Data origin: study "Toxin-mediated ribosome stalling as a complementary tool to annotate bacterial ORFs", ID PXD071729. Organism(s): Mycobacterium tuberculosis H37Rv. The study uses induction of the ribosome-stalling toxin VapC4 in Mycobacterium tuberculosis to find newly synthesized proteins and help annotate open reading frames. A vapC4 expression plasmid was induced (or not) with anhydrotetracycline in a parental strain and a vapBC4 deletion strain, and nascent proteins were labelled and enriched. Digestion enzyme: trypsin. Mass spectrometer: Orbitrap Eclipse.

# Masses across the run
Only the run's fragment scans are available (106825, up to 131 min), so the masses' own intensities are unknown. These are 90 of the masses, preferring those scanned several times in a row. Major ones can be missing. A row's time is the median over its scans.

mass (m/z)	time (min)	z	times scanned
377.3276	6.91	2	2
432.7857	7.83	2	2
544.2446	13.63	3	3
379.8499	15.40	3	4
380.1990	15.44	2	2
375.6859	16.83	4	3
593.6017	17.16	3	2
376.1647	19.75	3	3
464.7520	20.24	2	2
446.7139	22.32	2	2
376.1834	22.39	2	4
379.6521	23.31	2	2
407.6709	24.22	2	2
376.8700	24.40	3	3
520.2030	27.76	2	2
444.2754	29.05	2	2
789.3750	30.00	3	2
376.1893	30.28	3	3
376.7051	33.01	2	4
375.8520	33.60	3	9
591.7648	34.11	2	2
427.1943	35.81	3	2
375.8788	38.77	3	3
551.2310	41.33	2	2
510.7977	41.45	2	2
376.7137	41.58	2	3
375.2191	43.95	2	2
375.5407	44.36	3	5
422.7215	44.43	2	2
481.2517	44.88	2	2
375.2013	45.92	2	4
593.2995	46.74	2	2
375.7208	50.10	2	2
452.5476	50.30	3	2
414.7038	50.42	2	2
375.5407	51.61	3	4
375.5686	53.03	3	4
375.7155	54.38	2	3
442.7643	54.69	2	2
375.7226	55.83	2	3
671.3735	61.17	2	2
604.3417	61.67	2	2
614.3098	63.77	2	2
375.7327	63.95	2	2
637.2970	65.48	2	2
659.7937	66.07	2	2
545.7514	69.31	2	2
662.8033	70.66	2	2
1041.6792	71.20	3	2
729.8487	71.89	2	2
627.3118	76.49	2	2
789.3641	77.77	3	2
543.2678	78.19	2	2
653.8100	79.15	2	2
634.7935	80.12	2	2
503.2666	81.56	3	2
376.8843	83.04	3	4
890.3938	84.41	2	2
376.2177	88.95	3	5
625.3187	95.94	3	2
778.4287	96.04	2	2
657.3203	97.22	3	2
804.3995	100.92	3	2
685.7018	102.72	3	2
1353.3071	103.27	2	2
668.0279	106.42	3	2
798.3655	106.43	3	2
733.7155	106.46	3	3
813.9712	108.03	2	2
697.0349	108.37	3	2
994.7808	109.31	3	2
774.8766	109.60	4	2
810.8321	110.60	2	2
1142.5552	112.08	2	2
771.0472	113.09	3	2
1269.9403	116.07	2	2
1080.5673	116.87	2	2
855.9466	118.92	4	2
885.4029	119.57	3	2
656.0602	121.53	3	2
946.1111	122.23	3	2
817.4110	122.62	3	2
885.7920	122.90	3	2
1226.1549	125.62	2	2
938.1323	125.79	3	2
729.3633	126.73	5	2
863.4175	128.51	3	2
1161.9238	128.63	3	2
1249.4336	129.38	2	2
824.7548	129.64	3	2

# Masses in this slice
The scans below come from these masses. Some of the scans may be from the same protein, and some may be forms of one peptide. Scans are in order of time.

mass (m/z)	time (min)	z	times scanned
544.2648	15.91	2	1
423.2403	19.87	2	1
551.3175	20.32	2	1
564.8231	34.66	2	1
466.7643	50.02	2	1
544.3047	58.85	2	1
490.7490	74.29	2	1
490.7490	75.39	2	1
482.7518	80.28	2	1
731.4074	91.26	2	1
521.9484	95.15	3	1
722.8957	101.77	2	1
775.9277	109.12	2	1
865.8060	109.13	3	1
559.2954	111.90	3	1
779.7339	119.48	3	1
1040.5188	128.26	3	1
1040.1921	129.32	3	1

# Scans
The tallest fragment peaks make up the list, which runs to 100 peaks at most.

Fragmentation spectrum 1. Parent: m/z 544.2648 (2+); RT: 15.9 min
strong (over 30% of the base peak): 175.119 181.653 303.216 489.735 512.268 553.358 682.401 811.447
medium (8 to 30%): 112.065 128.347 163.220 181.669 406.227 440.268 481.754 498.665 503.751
Suggested sequence: M[+15.9949]EEELHKR
Confidence in the match: 99%
Protein: ATP-dependent Clp protease ATP-binding subunit ClpC1 (clpC1, P9WPC9)
Peak labels: 512.268 (p-CH4SO(2+)) | 811.447 (y6) | 682.401 (y5) | 553.358 (y4) | 175.119 (y1) | 303.216 (y2) | 406.227 (y6(2+)) | 440.268 (y3)

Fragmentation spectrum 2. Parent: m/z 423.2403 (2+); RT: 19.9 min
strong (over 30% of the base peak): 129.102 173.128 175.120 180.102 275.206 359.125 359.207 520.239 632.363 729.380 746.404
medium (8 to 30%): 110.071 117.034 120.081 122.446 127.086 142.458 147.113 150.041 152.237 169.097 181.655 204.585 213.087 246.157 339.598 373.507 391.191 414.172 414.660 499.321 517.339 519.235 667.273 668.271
Suggested sequence: VNDELKK
Confidence in the match: 98%
Protein: ATP-dependent Clp protease ATP-binding subunit ClpC1 (clpC1, P9WPC9)
Peak labels: 746.404 (y6) | 129.102 (y1-H2O) | 632.363 (y5) | 729.380 (y6-NH3) | 275.206 (y2) | 517.339 (y4) | 147.113 (y1) | 499.321 (y4-H2O)

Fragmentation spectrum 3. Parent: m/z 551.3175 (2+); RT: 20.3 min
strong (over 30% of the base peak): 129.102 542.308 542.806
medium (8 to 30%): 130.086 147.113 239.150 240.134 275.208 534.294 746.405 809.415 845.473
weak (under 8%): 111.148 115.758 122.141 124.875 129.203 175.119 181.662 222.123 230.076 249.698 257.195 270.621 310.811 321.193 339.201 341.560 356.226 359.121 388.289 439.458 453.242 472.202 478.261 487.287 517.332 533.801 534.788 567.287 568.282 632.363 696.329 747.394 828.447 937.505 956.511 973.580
Against scan 2, the neutral mass is about 256.15 Da heavier. Shared peaks include scan 2's y1, y2, y4, y5 and y6.
Suggested sequence: QKVNDELKK
Confidence in the match: 99%
Protein: ATP-dependent Clp protease ATP-binding subunit ClpC1 (clpC1, P9WPC9)
Peak labels: 542.806 (p-NH3(2+)) | 542.308 (p-H2O(2+)) | 129.102 (y1-H2O) | 845.473 (y7) | 746.405 (y6) | 239.150 (b2-H2O) | 809.415 (b7-H2O) | 240.134 (b2-NH3) | 147.113 (y1) | 275.208 (y2) | 130.086 (y1-NH3) | 517.332 (y4) | 937.505 (b8-H2O) | 339.201 (b3-NH3) | 696.329 (b6-H2O) | 388.289 (y3) | 567.287 (b5-H2O) | 487.287 (y8(2+)) | 632.363 (y5) | 478.261 (b8(2+)) | 973.580 (y8) | 453.242 (b4-NH3) | 568.282 (b5-NH3) | 356.226 (b3) | 828.447 (y7-NH3) | 472.202 (internal NDEL) | 359.121 (internal NDE) | 257.195 (y2-H2O) | 230.076 (internal ND)

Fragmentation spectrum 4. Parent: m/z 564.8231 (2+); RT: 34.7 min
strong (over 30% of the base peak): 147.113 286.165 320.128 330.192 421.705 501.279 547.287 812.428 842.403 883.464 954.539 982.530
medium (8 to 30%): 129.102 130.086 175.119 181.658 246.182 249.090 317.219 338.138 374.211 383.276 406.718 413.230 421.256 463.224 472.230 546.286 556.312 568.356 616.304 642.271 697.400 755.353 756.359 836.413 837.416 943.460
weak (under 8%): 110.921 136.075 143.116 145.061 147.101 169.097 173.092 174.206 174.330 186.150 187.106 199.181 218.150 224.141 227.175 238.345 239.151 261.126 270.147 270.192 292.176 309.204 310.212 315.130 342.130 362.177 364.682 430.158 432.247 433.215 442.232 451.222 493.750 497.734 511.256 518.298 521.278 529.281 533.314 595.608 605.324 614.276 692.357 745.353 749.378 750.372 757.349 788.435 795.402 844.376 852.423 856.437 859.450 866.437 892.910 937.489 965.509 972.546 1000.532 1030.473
Suggested sequence: RIIGQEDAVK
Confidence in the match: 99%
Protein: ATP-dependent Clp protease ATP-binding subunit ClpC1 (clpC1, P9WPC9)
Peak labels: 883.464 (b8) | 812.428 (b7) | 982.530 (b9) | 147.113 (y1) | 954.539 (y9-H2O) | 246.182 (y2) | 317.219 (y3) | 129.102 (y1-H2O) | 130.086 (y1-NH3) | 568.356 (b5) | 406.718 (b7(2+)) | 556.312 (p-NH3(2+)) | 697.400 (b6) | 383.276 (b3) | 227.175 (internal II) | 364.682 (y7-H2O(2+)) | 859.450 (y8) | 795.402 (b7-NH3) | 432.247 (y4) | 199.181 (internal II-CO) | 442.232 (b8(2+)) | 430.158 (internal GQED) | 972.546 (y9) | 866.437 (b8-NH3) | 965.509 (b9-NH3) | 270.192 (b2) | 315.130 (internal GQE)
Probable second peptide in the scan: TM[+15.9949]GHAGAIVSGSSGTAAAK/3 at m/z 563.95, with 218.150 (y2) | 249.090 (b2) | 605.324 (y7) | 642.271 (b7) | 692.357 (y8) | 749.378 (y9) | 755.353 (b8) | 836.413 (y10)

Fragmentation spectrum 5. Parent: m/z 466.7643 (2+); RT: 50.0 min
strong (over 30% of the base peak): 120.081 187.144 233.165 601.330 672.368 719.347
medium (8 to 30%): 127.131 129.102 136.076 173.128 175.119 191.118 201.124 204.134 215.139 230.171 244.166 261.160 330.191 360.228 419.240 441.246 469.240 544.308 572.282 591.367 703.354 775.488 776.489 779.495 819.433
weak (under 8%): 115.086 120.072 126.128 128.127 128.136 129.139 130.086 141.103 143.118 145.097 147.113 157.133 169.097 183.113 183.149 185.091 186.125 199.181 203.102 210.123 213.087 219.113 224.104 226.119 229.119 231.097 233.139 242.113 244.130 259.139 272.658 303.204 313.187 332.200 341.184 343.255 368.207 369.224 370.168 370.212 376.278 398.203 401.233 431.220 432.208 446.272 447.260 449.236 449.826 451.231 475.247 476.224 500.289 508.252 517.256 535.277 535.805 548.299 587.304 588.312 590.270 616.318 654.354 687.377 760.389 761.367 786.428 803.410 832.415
Suggested sequence: IFAGPSGVGK
Confidence in the match: 99%
Protein: ATP-dependent Clp protease ATP-binding subunit ClpC1 (clpC1, P9WPC9)
Peak labels: 672.368 (y8) | 233.165 (a2) | 120.081 (immonium F) | 601.330 (y7) | 819.433 (y9) | 261.160 (b2) | 544.308 (y6) | 360.228 (y4) | 129.102 (y1-H2O) | 204.134 (y2) | 191.118 (internal FA-CO) | 303.204 (y3) | 654.354 (y8-H2O) | 186.125 (y2-H2O) | 147.113 (y1) | 130.086 (y1-NH3) | 398.203 (internal PSGVG) | 219.113 (internal FA) | 185.091 (internal PS) | 242.113 (internal GPS) | 272.658 (y6(2+)) | 447.260 (y5) | 786.428 (b9) | 332.200 (b3) | 224.104 (internal GPS-H2O) | 244.130 (internal SGV) | 226.119 (internal AGP) | 341.184 (internal PSGV)

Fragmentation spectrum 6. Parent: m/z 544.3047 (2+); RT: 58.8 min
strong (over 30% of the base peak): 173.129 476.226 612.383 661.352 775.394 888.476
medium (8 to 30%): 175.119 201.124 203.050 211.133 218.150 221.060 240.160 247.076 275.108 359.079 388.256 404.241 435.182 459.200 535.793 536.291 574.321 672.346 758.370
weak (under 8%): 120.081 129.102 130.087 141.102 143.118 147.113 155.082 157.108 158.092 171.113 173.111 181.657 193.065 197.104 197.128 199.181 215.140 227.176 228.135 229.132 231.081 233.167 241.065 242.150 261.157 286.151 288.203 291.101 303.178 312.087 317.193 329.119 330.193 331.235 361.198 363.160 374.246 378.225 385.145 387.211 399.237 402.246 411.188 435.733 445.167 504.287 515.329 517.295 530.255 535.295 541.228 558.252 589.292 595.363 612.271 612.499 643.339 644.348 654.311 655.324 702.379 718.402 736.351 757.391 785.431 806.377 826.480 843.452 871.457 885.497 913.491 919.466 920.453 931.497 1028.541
Suggested sequence: RGFDPVLGAR
Confidence in the match: 99%
Protein: ATP-dependent Clp protease ATP-binding subunit ClpC1 (clpC1, P9WPC9)
Peak labels: 612.383 (y6) | 476.226 (b4) | 536.291 (p-NH3(2+) 13C) | 535.793 (p-NH3(2+)) | 175.119 (y1) | 459.200 (b4-NH3) | 672.346 (b6) | 931.497 (y9) | 286.151 (y3-NH3) | 158.092 (y1-NH3) | 515.329 (y5) | 242.150 (internal LGA) | 644.348 (a6) | 157.108 (y1-H2O) | 120.081 (immonium F) | 885.497 (a9) | 913.491 (b9) | 785.431 (b7) | 303.178 (y3) | 197.104 (b2-NH3) | 399.237 (y4-NH3) | 655.324 (b6-NH3) | 361.198 (b3) | 535.295 (p-H2O(2+)) | 229.132 (y2-NH3)

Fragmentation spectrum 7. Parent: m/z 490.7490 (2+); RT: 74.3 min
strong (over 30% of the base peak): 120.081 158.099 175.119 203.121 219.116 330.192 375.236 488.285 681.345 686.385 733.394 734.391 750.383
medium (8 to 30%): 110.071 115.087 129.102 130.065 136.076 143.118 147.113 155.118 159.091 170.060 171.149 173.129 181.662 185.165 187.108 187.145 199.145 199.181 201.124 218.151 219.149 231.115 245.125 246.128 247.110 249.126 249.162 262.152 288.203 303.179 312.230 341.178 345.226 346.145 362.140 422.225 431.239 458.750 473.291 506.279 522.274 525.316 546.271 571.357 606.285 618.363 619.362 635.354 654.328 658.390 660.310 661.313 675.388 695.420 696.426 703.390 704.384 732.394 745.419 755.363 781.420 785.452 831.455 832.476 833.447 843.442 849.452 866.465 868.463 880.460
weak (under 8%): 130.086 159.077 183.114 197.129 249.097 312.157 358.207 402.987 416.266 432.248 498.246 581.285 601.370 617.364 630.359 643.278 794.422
Suggested sequence: MVDLM[+15.9949]ISR
Confidence in the match: 85%
Other candidates: M[+15.9949]VDLMISR 15%
Localization is not certain.
Protein: ATP-dependent Clp protease ATP-binding subunit ClpC1 (clpC1, P9WPC9)
Peak labels, assuming the first: 686.385 (y6-CH4SO) | 203.121 (a2) | 750.383 (y6) | 175.119 (y1) | 375.236 (y3) | 571.357 (y5-CH4SO) | 785.452 (y7-CH4SO) | 849.452 (y7) | 635.354 (y5) | 231.115 (b2) | 262.152 (y2) | 522.274 (y4) | 346.145 (b3) | 458.750 (p-CH4SO(2+)) | 245.125 (y2-NH3) | 358.207 (y3-NH3)
Probable second peptide in the scan: VVLITGGSSGIGAAAAK/3 at m/z 491.29, with 147.113 (y1) | 199.145 (b2) | 218.151 (y2) | 312.230 (b3) | 488.285 (y6) | 601.370 (y7) | 658.390 (y8) | 745.419 (y9)

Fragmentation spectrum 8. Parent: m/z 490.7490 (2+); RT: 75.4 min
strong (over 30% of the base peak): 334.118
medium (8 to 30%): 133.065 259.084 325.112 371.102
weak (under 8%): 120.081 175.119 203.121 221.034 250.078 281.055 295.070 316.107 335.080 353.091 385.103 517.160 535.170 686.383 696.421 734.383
Suggested sequence: M[+15.9949]VDLMISR
Confidence in the match: 85%
Other candidates: something unlisted 15%
Protein: ATP-dependent Clp protease ATP-binding subunit ClpC1 (clpC1, P9WPC9)
Peak labels: 734.383 (y6) | 175.119 (y1)

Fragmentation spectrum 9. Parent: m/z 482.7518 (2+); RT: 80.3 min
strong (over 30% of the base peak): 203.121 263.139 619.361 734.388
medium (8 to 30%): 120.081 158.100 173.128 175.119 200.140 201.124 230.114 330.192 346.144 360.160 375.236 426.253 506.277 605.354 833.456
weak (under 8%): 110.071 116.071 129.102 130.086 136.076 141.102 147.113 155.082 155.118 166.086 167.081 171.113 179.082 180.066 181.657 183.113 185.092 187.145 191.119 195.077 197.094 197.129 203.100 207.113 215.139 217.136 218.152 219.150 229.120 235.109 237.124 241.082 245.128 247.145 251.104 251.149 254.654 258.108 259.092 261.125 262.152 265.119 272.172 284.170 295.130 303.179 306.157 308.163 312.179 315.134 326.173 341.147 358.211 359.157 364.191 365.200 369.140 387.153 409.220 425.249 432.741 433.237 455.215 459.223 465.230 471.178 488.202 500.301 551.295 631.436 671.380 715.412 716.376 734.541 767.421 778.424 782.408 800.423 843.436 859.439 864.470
Against scan 7, this peptide measures about 15.99 Da lighter. Shared peaks include scan 7's b3, y1, y2 and y3. Moved by the same mass: scan 7's y4 to 506.277, y5 to 619.361, y6 to 734.388, y7 to 833.456.
Suggested sequence: MVDLMISR
Confidence in the match: 99%
Protein: ATP-dependent Clp protease ATP-binding subunit ClpC1 (clpC1, P9WPC9)
Peak labels: 734.388 (y6) | 203.121 (a2) | 619.361 (y5) | 833.456 (y7) | 506.277 (y4) | 173.128 (internal IS-CO) | 175.119 (y1) | 346.144 (b3) | 375.236 (y3) | 201.124 (internal IS) | 360.160 (internal DLM) | 245.128 (y2-NH3) | 262.152 (y2) | 229.120 (internal DL) | 358.211 (y3-NH3) | 716.376 (y6-H2O) | 183.113 (internal IS-H2O) | 459.223 (b4)

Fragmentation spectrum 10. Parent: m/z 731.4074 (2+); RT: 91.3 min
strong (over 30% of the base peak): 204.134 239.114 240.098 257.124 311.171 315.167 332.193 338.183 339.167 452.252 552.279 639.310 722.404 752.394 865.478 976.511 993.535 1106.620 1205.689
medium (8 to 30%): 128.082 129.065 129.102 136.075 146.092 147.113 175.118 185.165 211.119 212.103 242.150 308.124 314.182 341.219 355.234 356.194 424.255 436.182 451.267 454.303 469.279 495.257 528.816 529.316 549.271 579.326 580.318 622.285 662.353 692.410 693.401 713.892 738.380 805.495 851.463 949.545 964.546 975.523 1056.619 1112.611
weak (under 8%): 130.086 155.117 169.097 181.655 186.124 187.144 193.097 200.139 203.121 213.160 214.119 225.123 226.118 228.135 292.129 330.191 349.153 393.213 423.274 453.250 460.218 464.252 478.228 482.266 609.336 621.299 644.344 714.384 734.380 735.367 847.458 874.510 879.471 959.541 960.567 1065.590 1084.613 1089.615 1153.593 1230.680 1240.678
Suggested sequence: QQVIQLLSGYQGK
Confidence in the match: 99%
Protein: ATP-dependent Clp protease ATP-binding subunit ClpC1 (clpC1, P9WPC9)
Peak labels: 339.167 (b3-NH3) | 639.310 (y6) | 240.098 (b2-NH3) | 752.394 (y7) | 865.478 (y8) | 239.114 (b2-H2O) | 976.511 (y9-NH3) | 1106.620 (y10) | 552.279 (y5) | 257.124 (b2) | 338.183 (b3-H2O) | 993.535 (y9) | 722.404 (p-H2O(2+)) | 452.252 (b4-NH3) | 204.134 (y2) | 332.193 (y3) | 315.167 (y3-NH3) | 1205.689 (y11) | 356.194 (b3) | 242.150 (internal IQ) | 692.410 (b6-H2O) | 314.182 (y3-H2O) | 579.326 (b5-H2O) | 495.257 (y4) | 136.075 (immonium Y) | 451.267 (b4-H2O) | 341.219 (internal QVI) | 129.102 (y1-H2O) | 355.234 (internal IQL) | 975.523 (y9-H2O) | 185.165 (internal VI-CO) | 949.545 (b9-H2O) | 805.495 (b7-H2O) | 436.182 (internal SGYQ) | 1112.611 (b10-H2O) | 308.124 (internal SGY) | 147.113 (y1) | 622.285 (y6-NH3) | 469.279 (b4) | 454.303 (internal VIQL) | 292.129 (internal YQ) | 186.124 (y2-H2O) | 1240.678 (b11-H2O) | 735.367 (y7-NH3) | 349.153 (internal GYQ) | 213.160 (internal VI) | 200.139 (internal QV-CO) | 228.135 (internal QV) | 621.299 (y6-H2O) | 130.086 (y1-NH3) | 734.380 (y7-H2O) | 478.228 (y4-NH3)
Probable second peptide in the scan: AGDGPTLIEAVTYR/2 at m/z 731.88, with 129.065 (b2) | 175.118 (y1) | 609.336 (y5) | 738.380 (y6) | 851.463 (y7) | 964.546 (y8) | 1065.590 (y9)

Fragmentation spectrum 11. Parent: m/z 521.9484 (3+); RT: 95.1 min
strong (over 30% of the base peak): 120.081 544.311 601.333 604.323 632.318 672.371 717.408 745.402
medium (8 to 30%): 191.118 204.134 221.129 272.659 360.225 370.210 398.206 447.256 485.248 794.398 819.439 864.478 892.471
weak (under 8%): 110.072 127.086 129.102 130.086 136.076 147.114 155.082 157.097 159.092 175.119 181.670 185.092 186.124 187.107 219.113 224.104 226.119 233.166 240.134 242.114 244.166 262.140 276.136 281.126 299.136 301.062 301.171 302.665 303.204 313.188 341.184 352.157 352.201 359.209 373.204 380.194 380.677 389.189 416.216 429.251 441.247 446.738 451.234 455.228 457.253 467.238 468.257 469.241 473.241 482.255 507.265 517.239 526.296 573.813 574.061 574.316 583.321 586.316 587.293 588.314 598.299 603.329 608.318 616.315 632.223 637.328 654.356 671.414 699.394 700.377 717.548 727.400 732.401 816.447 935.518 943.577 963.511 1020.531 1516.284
Compared with scan 5, this peptide measures about 631.31 Da heavier. Shared peaks include that scan's y3, y4, y5, y6, y6(2+), y7, y8 and y9. Shifted by that mass: that scan's b2 to 892.471 (b8 here), b3 to 963.511 (b9 here).
Suggested sequence: RPSGSFIFAGPSGVGK
Confidence in the match: 99%
Protein: ATP-dependent Clp protease ATP-binding subunit ClpC1 (clpC1, P9WPC9)
Peak labels: 745.402 (b7) | 632.318 (b6) | 120.081 (immonium F) | 601.333 (y7) | 717.408 (a7) | 672.371 (y8) | 544.311 (y6) | 604.323 (a6) | 819.439 (y9) | 892.471 (b8) | 360.225 (y4) | 272.659 (y6(2+)) | 447.256 (y5) | 485.248 (b5) | 864.478 (a8) | 204.134 (y2) | 191.118 (internal FA-CO) | 398.206 (internal PSGVG) | 303.204 (y3) | 219.113 (internal FA) | 467.238 (b5-H2O) | 373.204 (b7(2+)) | 341.184 (internal PSGV) | 129.102 (y1-H2O) | 301.171 (y7(2+)) | 583.321 (y7-H2O) | 242.114 (internal PSG) | 1020.531 (b10) | 446.738 (b8(2+)) | 654.356 (y8-H2O) | 526.296 (y6-H2O) | 186.124 (y2-H2O) | 299.136 (internal GPSG) | 457.253 (a5) | 935.518 (a9) | 224.104 (internal PSG-H2O) | 155.082 (internal GP) | 147.114 (y1) | 276.136 (internal FAG) | 127.086 (internal GP-CO) | 429.251 (y5-H2O) | 157.097 (internal GV) | 226.119 (internal AGP) | 130.086 (y1-NH3) | 185.092 (internal PS) | 963.511 (b9) | 482.255 (b9(2+)) | 187.107 (y2-NH3)

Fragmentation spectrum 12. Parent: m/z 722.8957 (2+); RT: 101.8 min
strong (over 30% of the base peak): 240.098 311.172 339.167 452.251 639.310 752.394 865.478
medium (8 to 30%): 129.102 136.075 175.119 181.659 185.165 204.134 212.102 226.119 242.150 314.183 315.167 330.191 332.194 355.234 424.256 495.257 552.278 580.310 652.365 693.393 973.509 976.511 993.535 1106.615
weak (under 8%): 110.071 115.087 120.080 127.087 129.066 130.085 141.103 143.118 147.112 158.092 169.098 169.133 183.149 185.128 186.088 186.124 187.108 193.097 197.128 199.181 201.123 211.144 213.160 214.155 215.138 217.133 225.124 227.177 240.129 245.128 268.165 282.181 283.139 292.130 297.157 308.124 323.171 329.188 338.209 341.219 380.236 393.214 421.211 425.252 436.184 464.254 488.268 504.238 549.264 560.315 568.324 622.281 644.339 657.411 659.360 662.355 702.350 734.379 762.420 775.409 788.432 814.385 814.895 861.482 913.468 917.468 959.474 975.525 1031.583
Against scan 10, this peptide measures about 17.02 Da lighter. Shared peaks include that scan's y3, y4, y5, y6, y7, y8, y9 and y10. Shifted by that mass: that scan's b2 to 240.098, b3 to 339.167, b4 to 452.251.
Suggested sequence: [-17.0265]-QQVIQLLSGYQGK
Confidence in the match: 99%
Protein: ATP-dependent Clp protease ATP-binding subunit ClpC1 (clpC1, P9WPC9)
Peak labels: 339.167 (b3) | 639.310 (y6) | 752.394 (y7) | 240.098 (b2) | 865.478 (y8) | 452.251 (b4) | 311.172 (a3) | 552.278 (y5) | 976.511 (y9-NH3) | 242.150 (internal IQ) | 993.535 (y9) | 424.256 (a4) | 332.194 (y3) | 204.134 (y2) | 693.393 (b6) | 315.167 (y3-NH3) | 129.102 (y1-H2O) | 495.257 (y4) | 185.165 (internal VI-CO) | 136.075 (immonium Y) | 580.310 (b5) | 355.234 (internal IQL) | 1106.615 (y10) | 212.102 (a2) | 314.183 (y3-H2O) | 201.123 (internal LS) | 308.124 (internal SGY) | 975.525 (y9-H2O) | 341.219 (internal QVI) | 622.281 (y6-NH3) | 186.124 (y2-H2O) | 488.268 (y9-H2O(2+)) | 734.379 (y7-H2O) | 436.184 (internal SGYQ) | 292.130 (internal YQ) | 213.160 (internal VI) | 187.108 (y2-NH3) | 214.155 (internal IQ-CO) | 147.112 (y1) | 199.181 (internal LL-CO) | 421.211 (internal LSGY) | 227.177 (internal LL) | 158.092 (internal QG-CO) | 130.085 (y1-NH3) | 186.088 (internal QG)

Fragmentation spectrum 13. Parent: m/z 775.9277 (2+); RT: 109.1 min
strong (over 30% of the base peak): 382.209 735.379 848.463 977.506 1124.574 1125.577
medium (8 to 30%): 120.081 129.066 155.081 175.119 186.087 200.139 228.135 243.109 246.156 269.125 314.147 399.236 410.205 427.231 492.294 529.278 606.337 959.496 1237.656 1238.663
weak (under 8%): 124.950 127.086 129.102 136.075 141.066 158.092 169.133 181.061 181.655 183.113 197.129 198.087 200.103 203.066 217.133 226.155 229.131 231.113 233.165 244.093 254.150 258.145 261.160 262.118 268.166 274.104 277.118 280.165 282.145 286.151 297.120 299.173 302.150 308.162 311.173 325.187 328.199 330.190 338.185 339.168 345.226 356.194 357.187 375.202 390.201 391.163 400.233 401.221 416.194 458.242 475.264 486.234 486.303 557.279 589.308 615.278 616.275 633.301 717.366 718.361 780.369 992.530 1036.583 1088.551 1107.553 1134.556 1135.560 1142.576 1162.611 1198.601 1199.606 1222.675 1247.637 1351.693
Suggested sequence: KPFSVVLFDEIEK
Confidence in the match: 90%
Protein: ATP-dependent Clp protease ATP-binding subunit ClpC1 (clpC1, P9WPC9)
Peak labels: 120.081 (immonium F) | 345.226 (a3) | 356.194 (b3-NH3) | 780.369 (y6) | 226.155 (b2) | 616.275 (y5-NH3) | 129.102 (y1-H2O) | 992.530 (y8) | 633.301 (y5) | 258.145 (y2-H2O) | 1162.611 (b10)
Probable second peptide in the scan: AGANLFELENFVAR/2 at m/z 775.90, with 129.066 (b2) | 175.119 (y1) | 200.103 (b3) | 246.156 (y2) | 314.147 (b4) | 427.231 (b5) | 492.294 (y4) | 606.337 (y5) | 735.379 (y6) | 848.463 (y7) | 977.506 (y8) | 1124.574 (y9) | 1237.656 (y10) | 1351.693 (y11)

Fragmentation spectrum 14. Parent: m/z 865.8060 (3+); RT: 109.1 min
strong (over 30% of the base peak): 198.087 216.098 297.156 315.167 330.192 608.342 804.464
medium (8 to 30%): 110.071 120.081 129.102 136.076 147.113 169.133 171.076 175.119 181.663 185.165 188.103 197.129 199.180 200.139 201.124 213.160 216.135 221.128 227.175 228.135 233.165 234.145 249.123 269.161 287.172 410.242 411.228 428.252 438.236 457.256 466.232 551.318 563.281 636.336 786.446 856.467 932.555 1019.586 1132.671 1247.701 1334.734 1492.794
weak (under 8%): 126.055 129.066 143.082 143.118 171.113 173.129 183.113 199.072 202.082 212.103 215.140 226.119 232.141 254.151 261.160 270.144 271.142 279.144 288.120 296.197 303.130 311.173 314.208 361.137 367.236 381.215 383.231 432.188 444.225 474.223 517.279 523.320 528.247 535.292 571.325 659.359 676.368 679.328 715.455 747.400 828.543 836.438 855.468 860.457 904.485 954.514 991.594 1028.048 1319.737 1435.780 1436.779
Suggested sequence: NTVLIFTSNLGTSDISKPVGLGFSK
Confidence in the match: 99%
Protein: ATP-dependent Clp protease ATP-binding subunit ClpC1 (clpC1, P9WPC9)
Peak labels: 804.464 (y8) | 315.167 (b3) | 216.098 (b2) | 297.156 (b3-H2O) | 198.087 (b2-H2O) | 608.342 (y6) | 120.081 (immonium F) | 428.252 (b4) | 1019.586 (y10) | 438.236 (y4) | 188.103 (a2) | 287.172 (a3) | 129.102 (y1-H2O) | 1492.794 (y15) | 234.145 (y2) | 185.165 (internal VL-CO) | 201.124 (internal TV) | 1334.734 (y13) | 1132.671 (y11) | 213.160 (internal VL) | 228.135 (internal NL) | 199.180 (internal LI-CO) | 932.555 (y9) | 786.446 (y8-H2O) | 249.123 (internal FT) | 216.135 (y2-H2O) | 227.175 (internal LI) | 147.113 (y1) | 233.165 (internal IF-CO) | 551.318 (y5) | 221.128 (internal FT-CO) | 200.139 (internal NL-CO) | 169.133 (internal PV-CO) | 410.242 (b4-H2O) | 1247.701 (y12) | 411.228 (b4-NH3) | 197.129 (internal PV) | 860.457 (y17(2+)) | 303.130 (internal TSN) | 143.118 (internal LG-CO) | 183.113 (internal TV-H2O) | 171.113 (internal LG) | 1028.048 (y20(2+)) | 202.082 (internal SN) | 254.151 (internal PVG) | 381.215 (y3) | 199.072 (b2-NH3) | 173.129 (internal TV-CO) | 361.137 (internal GTSD) | 296.197 (internal TVL-H2O) | 954.514 (y19(2+)) | 1436.779 (y14 13C) | 1435.780 (y14) | 367.236 (internal PVGL) | 261.160 (internal IF) | 523.320 (b5-H2O) | 314.208 (internal TVL) | 659.359 (y13-NH3(2+)) | 571.325 (internal PVGLGF)

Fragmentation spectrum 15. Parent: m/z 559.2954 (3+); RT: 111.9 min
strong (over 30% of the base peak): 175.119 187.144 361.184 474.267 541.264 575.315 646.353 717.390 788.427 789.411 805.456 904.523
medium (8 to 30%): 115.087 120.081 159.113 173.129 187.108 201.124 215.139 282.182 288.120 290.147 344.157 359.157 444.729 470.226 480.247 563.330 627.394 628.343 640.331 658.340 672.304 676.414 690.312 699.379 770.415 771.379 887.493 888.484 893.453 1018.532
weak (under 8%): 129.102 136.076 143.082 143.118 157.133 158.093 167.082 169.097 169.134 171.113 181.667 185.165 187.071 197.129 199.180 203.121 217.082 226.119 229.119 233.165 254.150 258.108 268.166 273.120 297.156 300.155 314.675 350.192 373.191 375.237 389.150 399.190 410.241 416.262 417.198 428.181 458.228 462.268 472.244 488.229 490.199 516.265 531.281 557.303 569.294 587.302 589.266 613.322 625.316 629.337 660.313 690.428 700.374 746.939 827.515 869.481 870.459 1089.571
Suggested sequence: VSITDAAMVAAATLADR
Confidence in the match: 99%
Protein: ATP-dependent Clp protease ATP-binding subunit ClpC1 (clpC1, P9WPC9)
Peak labels: 788.427 (y8) | 717.390 (y7) | 646.353 (y6) | 575.315 (y5) | 175.119 (y1) | 187.144 (internal IT-CO) | 361.184 (y3) | 474.267 (y4) | 887.493 (y9) | 215.139 (internal IT) | 771.379 (b8-H2O) | 658.340 (b7) | 770.415 (y8-H2O) | 640.331 (b7-H2O) | 159.113 (a2) | 187.108 (b2) | 699.379 (y7-H2O) | 359.157 (internal TDAA) | 1018.532 (y10) | 288.120 (internal TDA) | 201.124 (internal SI) | 344.157 (y3-NH3) | 628.343 (y6-H2O) | 282.182 (b3-H2O) | 290.147 (y2) | 115.087 (internal AA-CO) | 173.129 (internal SI-CO) | 869.481 (y9-H2O) | 171.113 (internal VA) | 143.118 (internal VA-CO) | 197.129 (internal IT-H2O) | 158.093 (y1-NH3) | 373.191 (internal AAMV) | 143.082 (internal AA) | 870.459 (y9-NH3) | 258.108 (internal DAA) | 217.082 (internal TD) | 273.120 (y2-NH3) | 1089.571 (y11) | 314.675 (y6-H2O(2+)) | 389.150 (internal DAAM) | 350.192 (y7-H2O(2+)) | 300.155 (internal LAD) | 187.071 (internal DA) | 569.294 (b6-H2O) | 417.198 (internal SITD) | 169.097 (b2-H2O) | 516.265 (b5) | 557.303 (y5-H2O) | 587.302 (b6)

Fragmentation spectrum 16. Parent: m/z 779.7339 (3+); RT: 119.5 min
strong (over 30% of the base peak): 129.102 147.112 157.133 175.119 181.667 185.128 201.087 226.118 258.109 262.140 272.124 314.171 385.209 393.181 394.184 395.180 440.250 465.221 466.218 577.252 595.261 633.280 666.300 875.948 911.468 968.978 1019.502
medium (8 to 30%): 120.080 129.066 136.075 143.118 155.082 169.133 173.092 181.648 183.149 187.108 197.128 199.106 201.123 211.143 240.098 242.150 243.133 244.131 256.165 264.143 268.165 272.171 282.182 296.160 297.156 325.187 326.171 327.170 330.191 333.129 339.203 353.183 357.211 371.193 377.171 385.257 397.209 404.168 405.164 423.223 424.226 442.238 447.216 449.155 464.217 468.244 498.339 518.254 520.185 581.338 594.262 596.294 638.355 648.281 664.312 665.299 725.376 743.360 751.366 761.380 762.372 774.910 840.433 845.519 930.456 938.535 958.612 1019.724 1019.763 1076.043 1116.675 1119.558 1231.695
Suggested sequence: VSITDAAMVAAATLADRYINDR
Confidence in the match: 90%
Protein: ATP-dependent Clp protease ATP-binding subunit ClpC1 (clpC1, P9WPC9)
Peak labels: 1019.502 (y19(2+)) | 875.948 (y16(2+)) | 911.468 (y17(2+)) | 968.978 (y18(2+)) | 175.119 (y1) | 840.433 (y15(2+)) | 774.910 (y14(2+)) | 136.075 (immonium Y) | 1076.043 (y20(2+)) | 725.376 (y13(2+)) | 1119.558 (y21(2+)) | 187.108 (b2) | 282.182 (b3-H2O)

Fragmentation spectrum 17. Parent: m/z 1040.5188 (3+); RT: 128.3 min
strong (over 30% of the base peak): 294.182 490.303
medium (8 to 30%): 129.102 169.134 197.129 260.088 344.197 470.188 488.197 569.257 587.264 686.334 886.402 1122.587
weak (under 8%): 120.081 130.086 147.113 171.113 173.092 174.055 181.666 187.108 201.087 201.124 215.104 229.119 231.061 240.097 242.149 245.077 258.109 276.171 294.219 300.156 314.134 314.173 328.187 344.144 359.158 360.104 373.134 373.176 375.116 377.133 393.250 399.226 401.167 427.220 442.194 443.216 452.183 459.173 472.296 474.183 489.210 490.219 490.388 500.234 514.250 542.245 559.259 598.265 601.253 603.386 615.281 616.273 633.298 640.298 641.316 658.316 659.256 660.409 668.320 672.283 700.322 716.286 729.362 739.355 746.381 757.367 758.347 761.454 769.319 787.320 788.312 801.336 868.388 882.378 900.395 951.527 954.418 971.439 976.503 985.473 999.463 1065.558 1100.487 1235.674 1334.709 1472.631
Suggested sequence: SGDLDVVAEVDDEQIAEVLGNW[+3.9949]TGIPVFK
Confidence in the match: 90%
Protein: ATP-dependent Clp protease ATP-binding subunit ClpC1 (clpC1, P9WPC9)
Peak labels: 490.303 (y4) | 294.182 (y2) | 587.264 (b6) | 488.197 (b5) | 260.088 (b3) | 1122.587 (y10) | 686.334 (b7) | 886.402 (b9) | 197.129 (y3(2+)) | 470.188 (b5-H2O) | 344.197 (internal PVF) | 569.257 (b6-H2O) | 129.102 (y1-H2O) | 201.087 (internal AE) | 1235.674 (y11) | 757.367 (b8) | 660.409 (y6) | 761.454 (y7) | 229.119 (internal DL) | 300.156 (internal VAE) | 147.113 (y1) | 276.171 (y2-H2O) | 985.473 (b10) | 360.104 (internal DDE) | 668.320 (b7-H2O) | 201.124 (internal DL-CO) | 215.104 (internal DV) | 1065.558 (y9) | 328.187 (internal LDV) | 393.250 (y3) | 344.144 (internal DLD) | 130.086 (y1-NH3) | 603.386 (y5) | 187.108 (internal DV-CO) | 459.173 (internal EVDD) | 868.388 (b9-H2O) | 120.081 (immonium F) | 373.176 (b4) | 373.134 (internal DEQ) | 258.109 (internal EQ) | 951.527 (y8) | 245.077 (internal DE) | 171.113 (internal VA) | 401.167 (internal GDLD) | 1472.631 (b14) | 173.092 (internal AE-CO) | 242.149 (internal QI) | 443.216 (internal DLDV) | 739.355 (b8-H2O) | 231.061 (internal DD) | 240.097 (internal EQ-H2O)

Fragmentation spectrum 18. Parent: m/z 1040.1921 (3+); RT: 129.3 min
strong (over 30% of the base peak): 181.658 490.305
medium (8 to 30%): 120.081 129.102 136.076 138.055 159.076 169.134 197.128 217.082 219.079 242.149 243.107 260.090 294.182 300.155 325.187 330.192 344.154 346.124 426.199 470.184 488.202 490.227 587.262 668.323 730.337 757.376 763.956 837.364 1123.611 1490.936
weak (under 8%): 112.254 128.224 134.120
Suggested sequence: SGDLDVVAEVDDEQIAEVLGNWTGIPVFK isolated at M+3
Confidence in the match: 90%
Protein: ATP-dependent Clp protease ATP-binding subunit ClpC1 (clpC1, P9WPC9)
Peak labels: 490.305 (y4) | 294.182 (y2) | 587.262 (b6) | 197.128 (y3(2+)) | 260.090 (b3) | 757.376 (b8) | 488.202 (b5) | 668.323 (b7-H2O) | 120.081 (immonium F) | 300.155 (internal VAE) | 129.102 (y1-H2O) | 470.184 (b5-H2O)

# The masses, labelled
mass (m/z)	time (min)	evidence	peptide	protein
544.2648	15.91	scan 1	M[+15.9949]EEELHKR	clpC1
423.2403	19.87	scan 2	VNDELKK	clpC1
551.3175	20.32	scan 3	QKVNDELKK	clpC1
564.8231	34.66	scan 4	RIIGQEDAVK	clpC1
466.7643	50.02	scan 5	IFAGPSGVGK	clpC1
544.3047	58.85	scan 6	RGFDPVLGAR	clpC1
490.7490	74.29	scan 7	MVDLM[+15.9949]ISR (site uncertain)	clpC1
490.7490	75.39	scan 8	M[+15.9949]VDLMISR	clpC1
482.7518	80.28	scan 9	MVDLMISR	clpC1
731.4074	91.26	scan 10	QQVIQLLSGYQGK	clpC1
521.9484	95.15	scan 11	RPSGSFIFAGPSGVGK	clpC1
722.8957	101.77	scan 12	[-17.0265]-QQVIQLLSGYQGK	clpC1
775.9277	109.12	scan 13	KPFSVVLFDEIEK	clpC1
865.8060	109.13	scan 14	NTVLIFTSNLGTSDISKPVGLGFSK	clpC1
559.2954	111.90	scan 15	VSITDAAMVAAATLADR	clpC1
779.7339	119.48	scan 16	VSITDAAMVAAATLADRYINDR	clpC1
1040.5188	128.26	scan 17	SGDLDVVAEVDDEQIAEVLGNW[+3.9949]TGIPVFK	clpC1
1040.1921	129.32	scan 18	SGDLDVVAEVDDEQIAEVLGNWTGIPVFK isolated at M+3	clpC1

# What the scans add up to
- Scans 1, 2, 3, 4, 5, 6, 7, 8, 9, 10, 11, 12, 13, 14, 15, 16, 17 and 18: 14 peptides of ATP-dependent Clp protease ATP-binding subunit ClpC1 (clpC1, P9WPC9). These scans cover residues 136-148, 372-393, 470-498, 510-526, 544-559, 617-629, 659-683, 695-703, 730-737 and 762-771 of its 848 residues.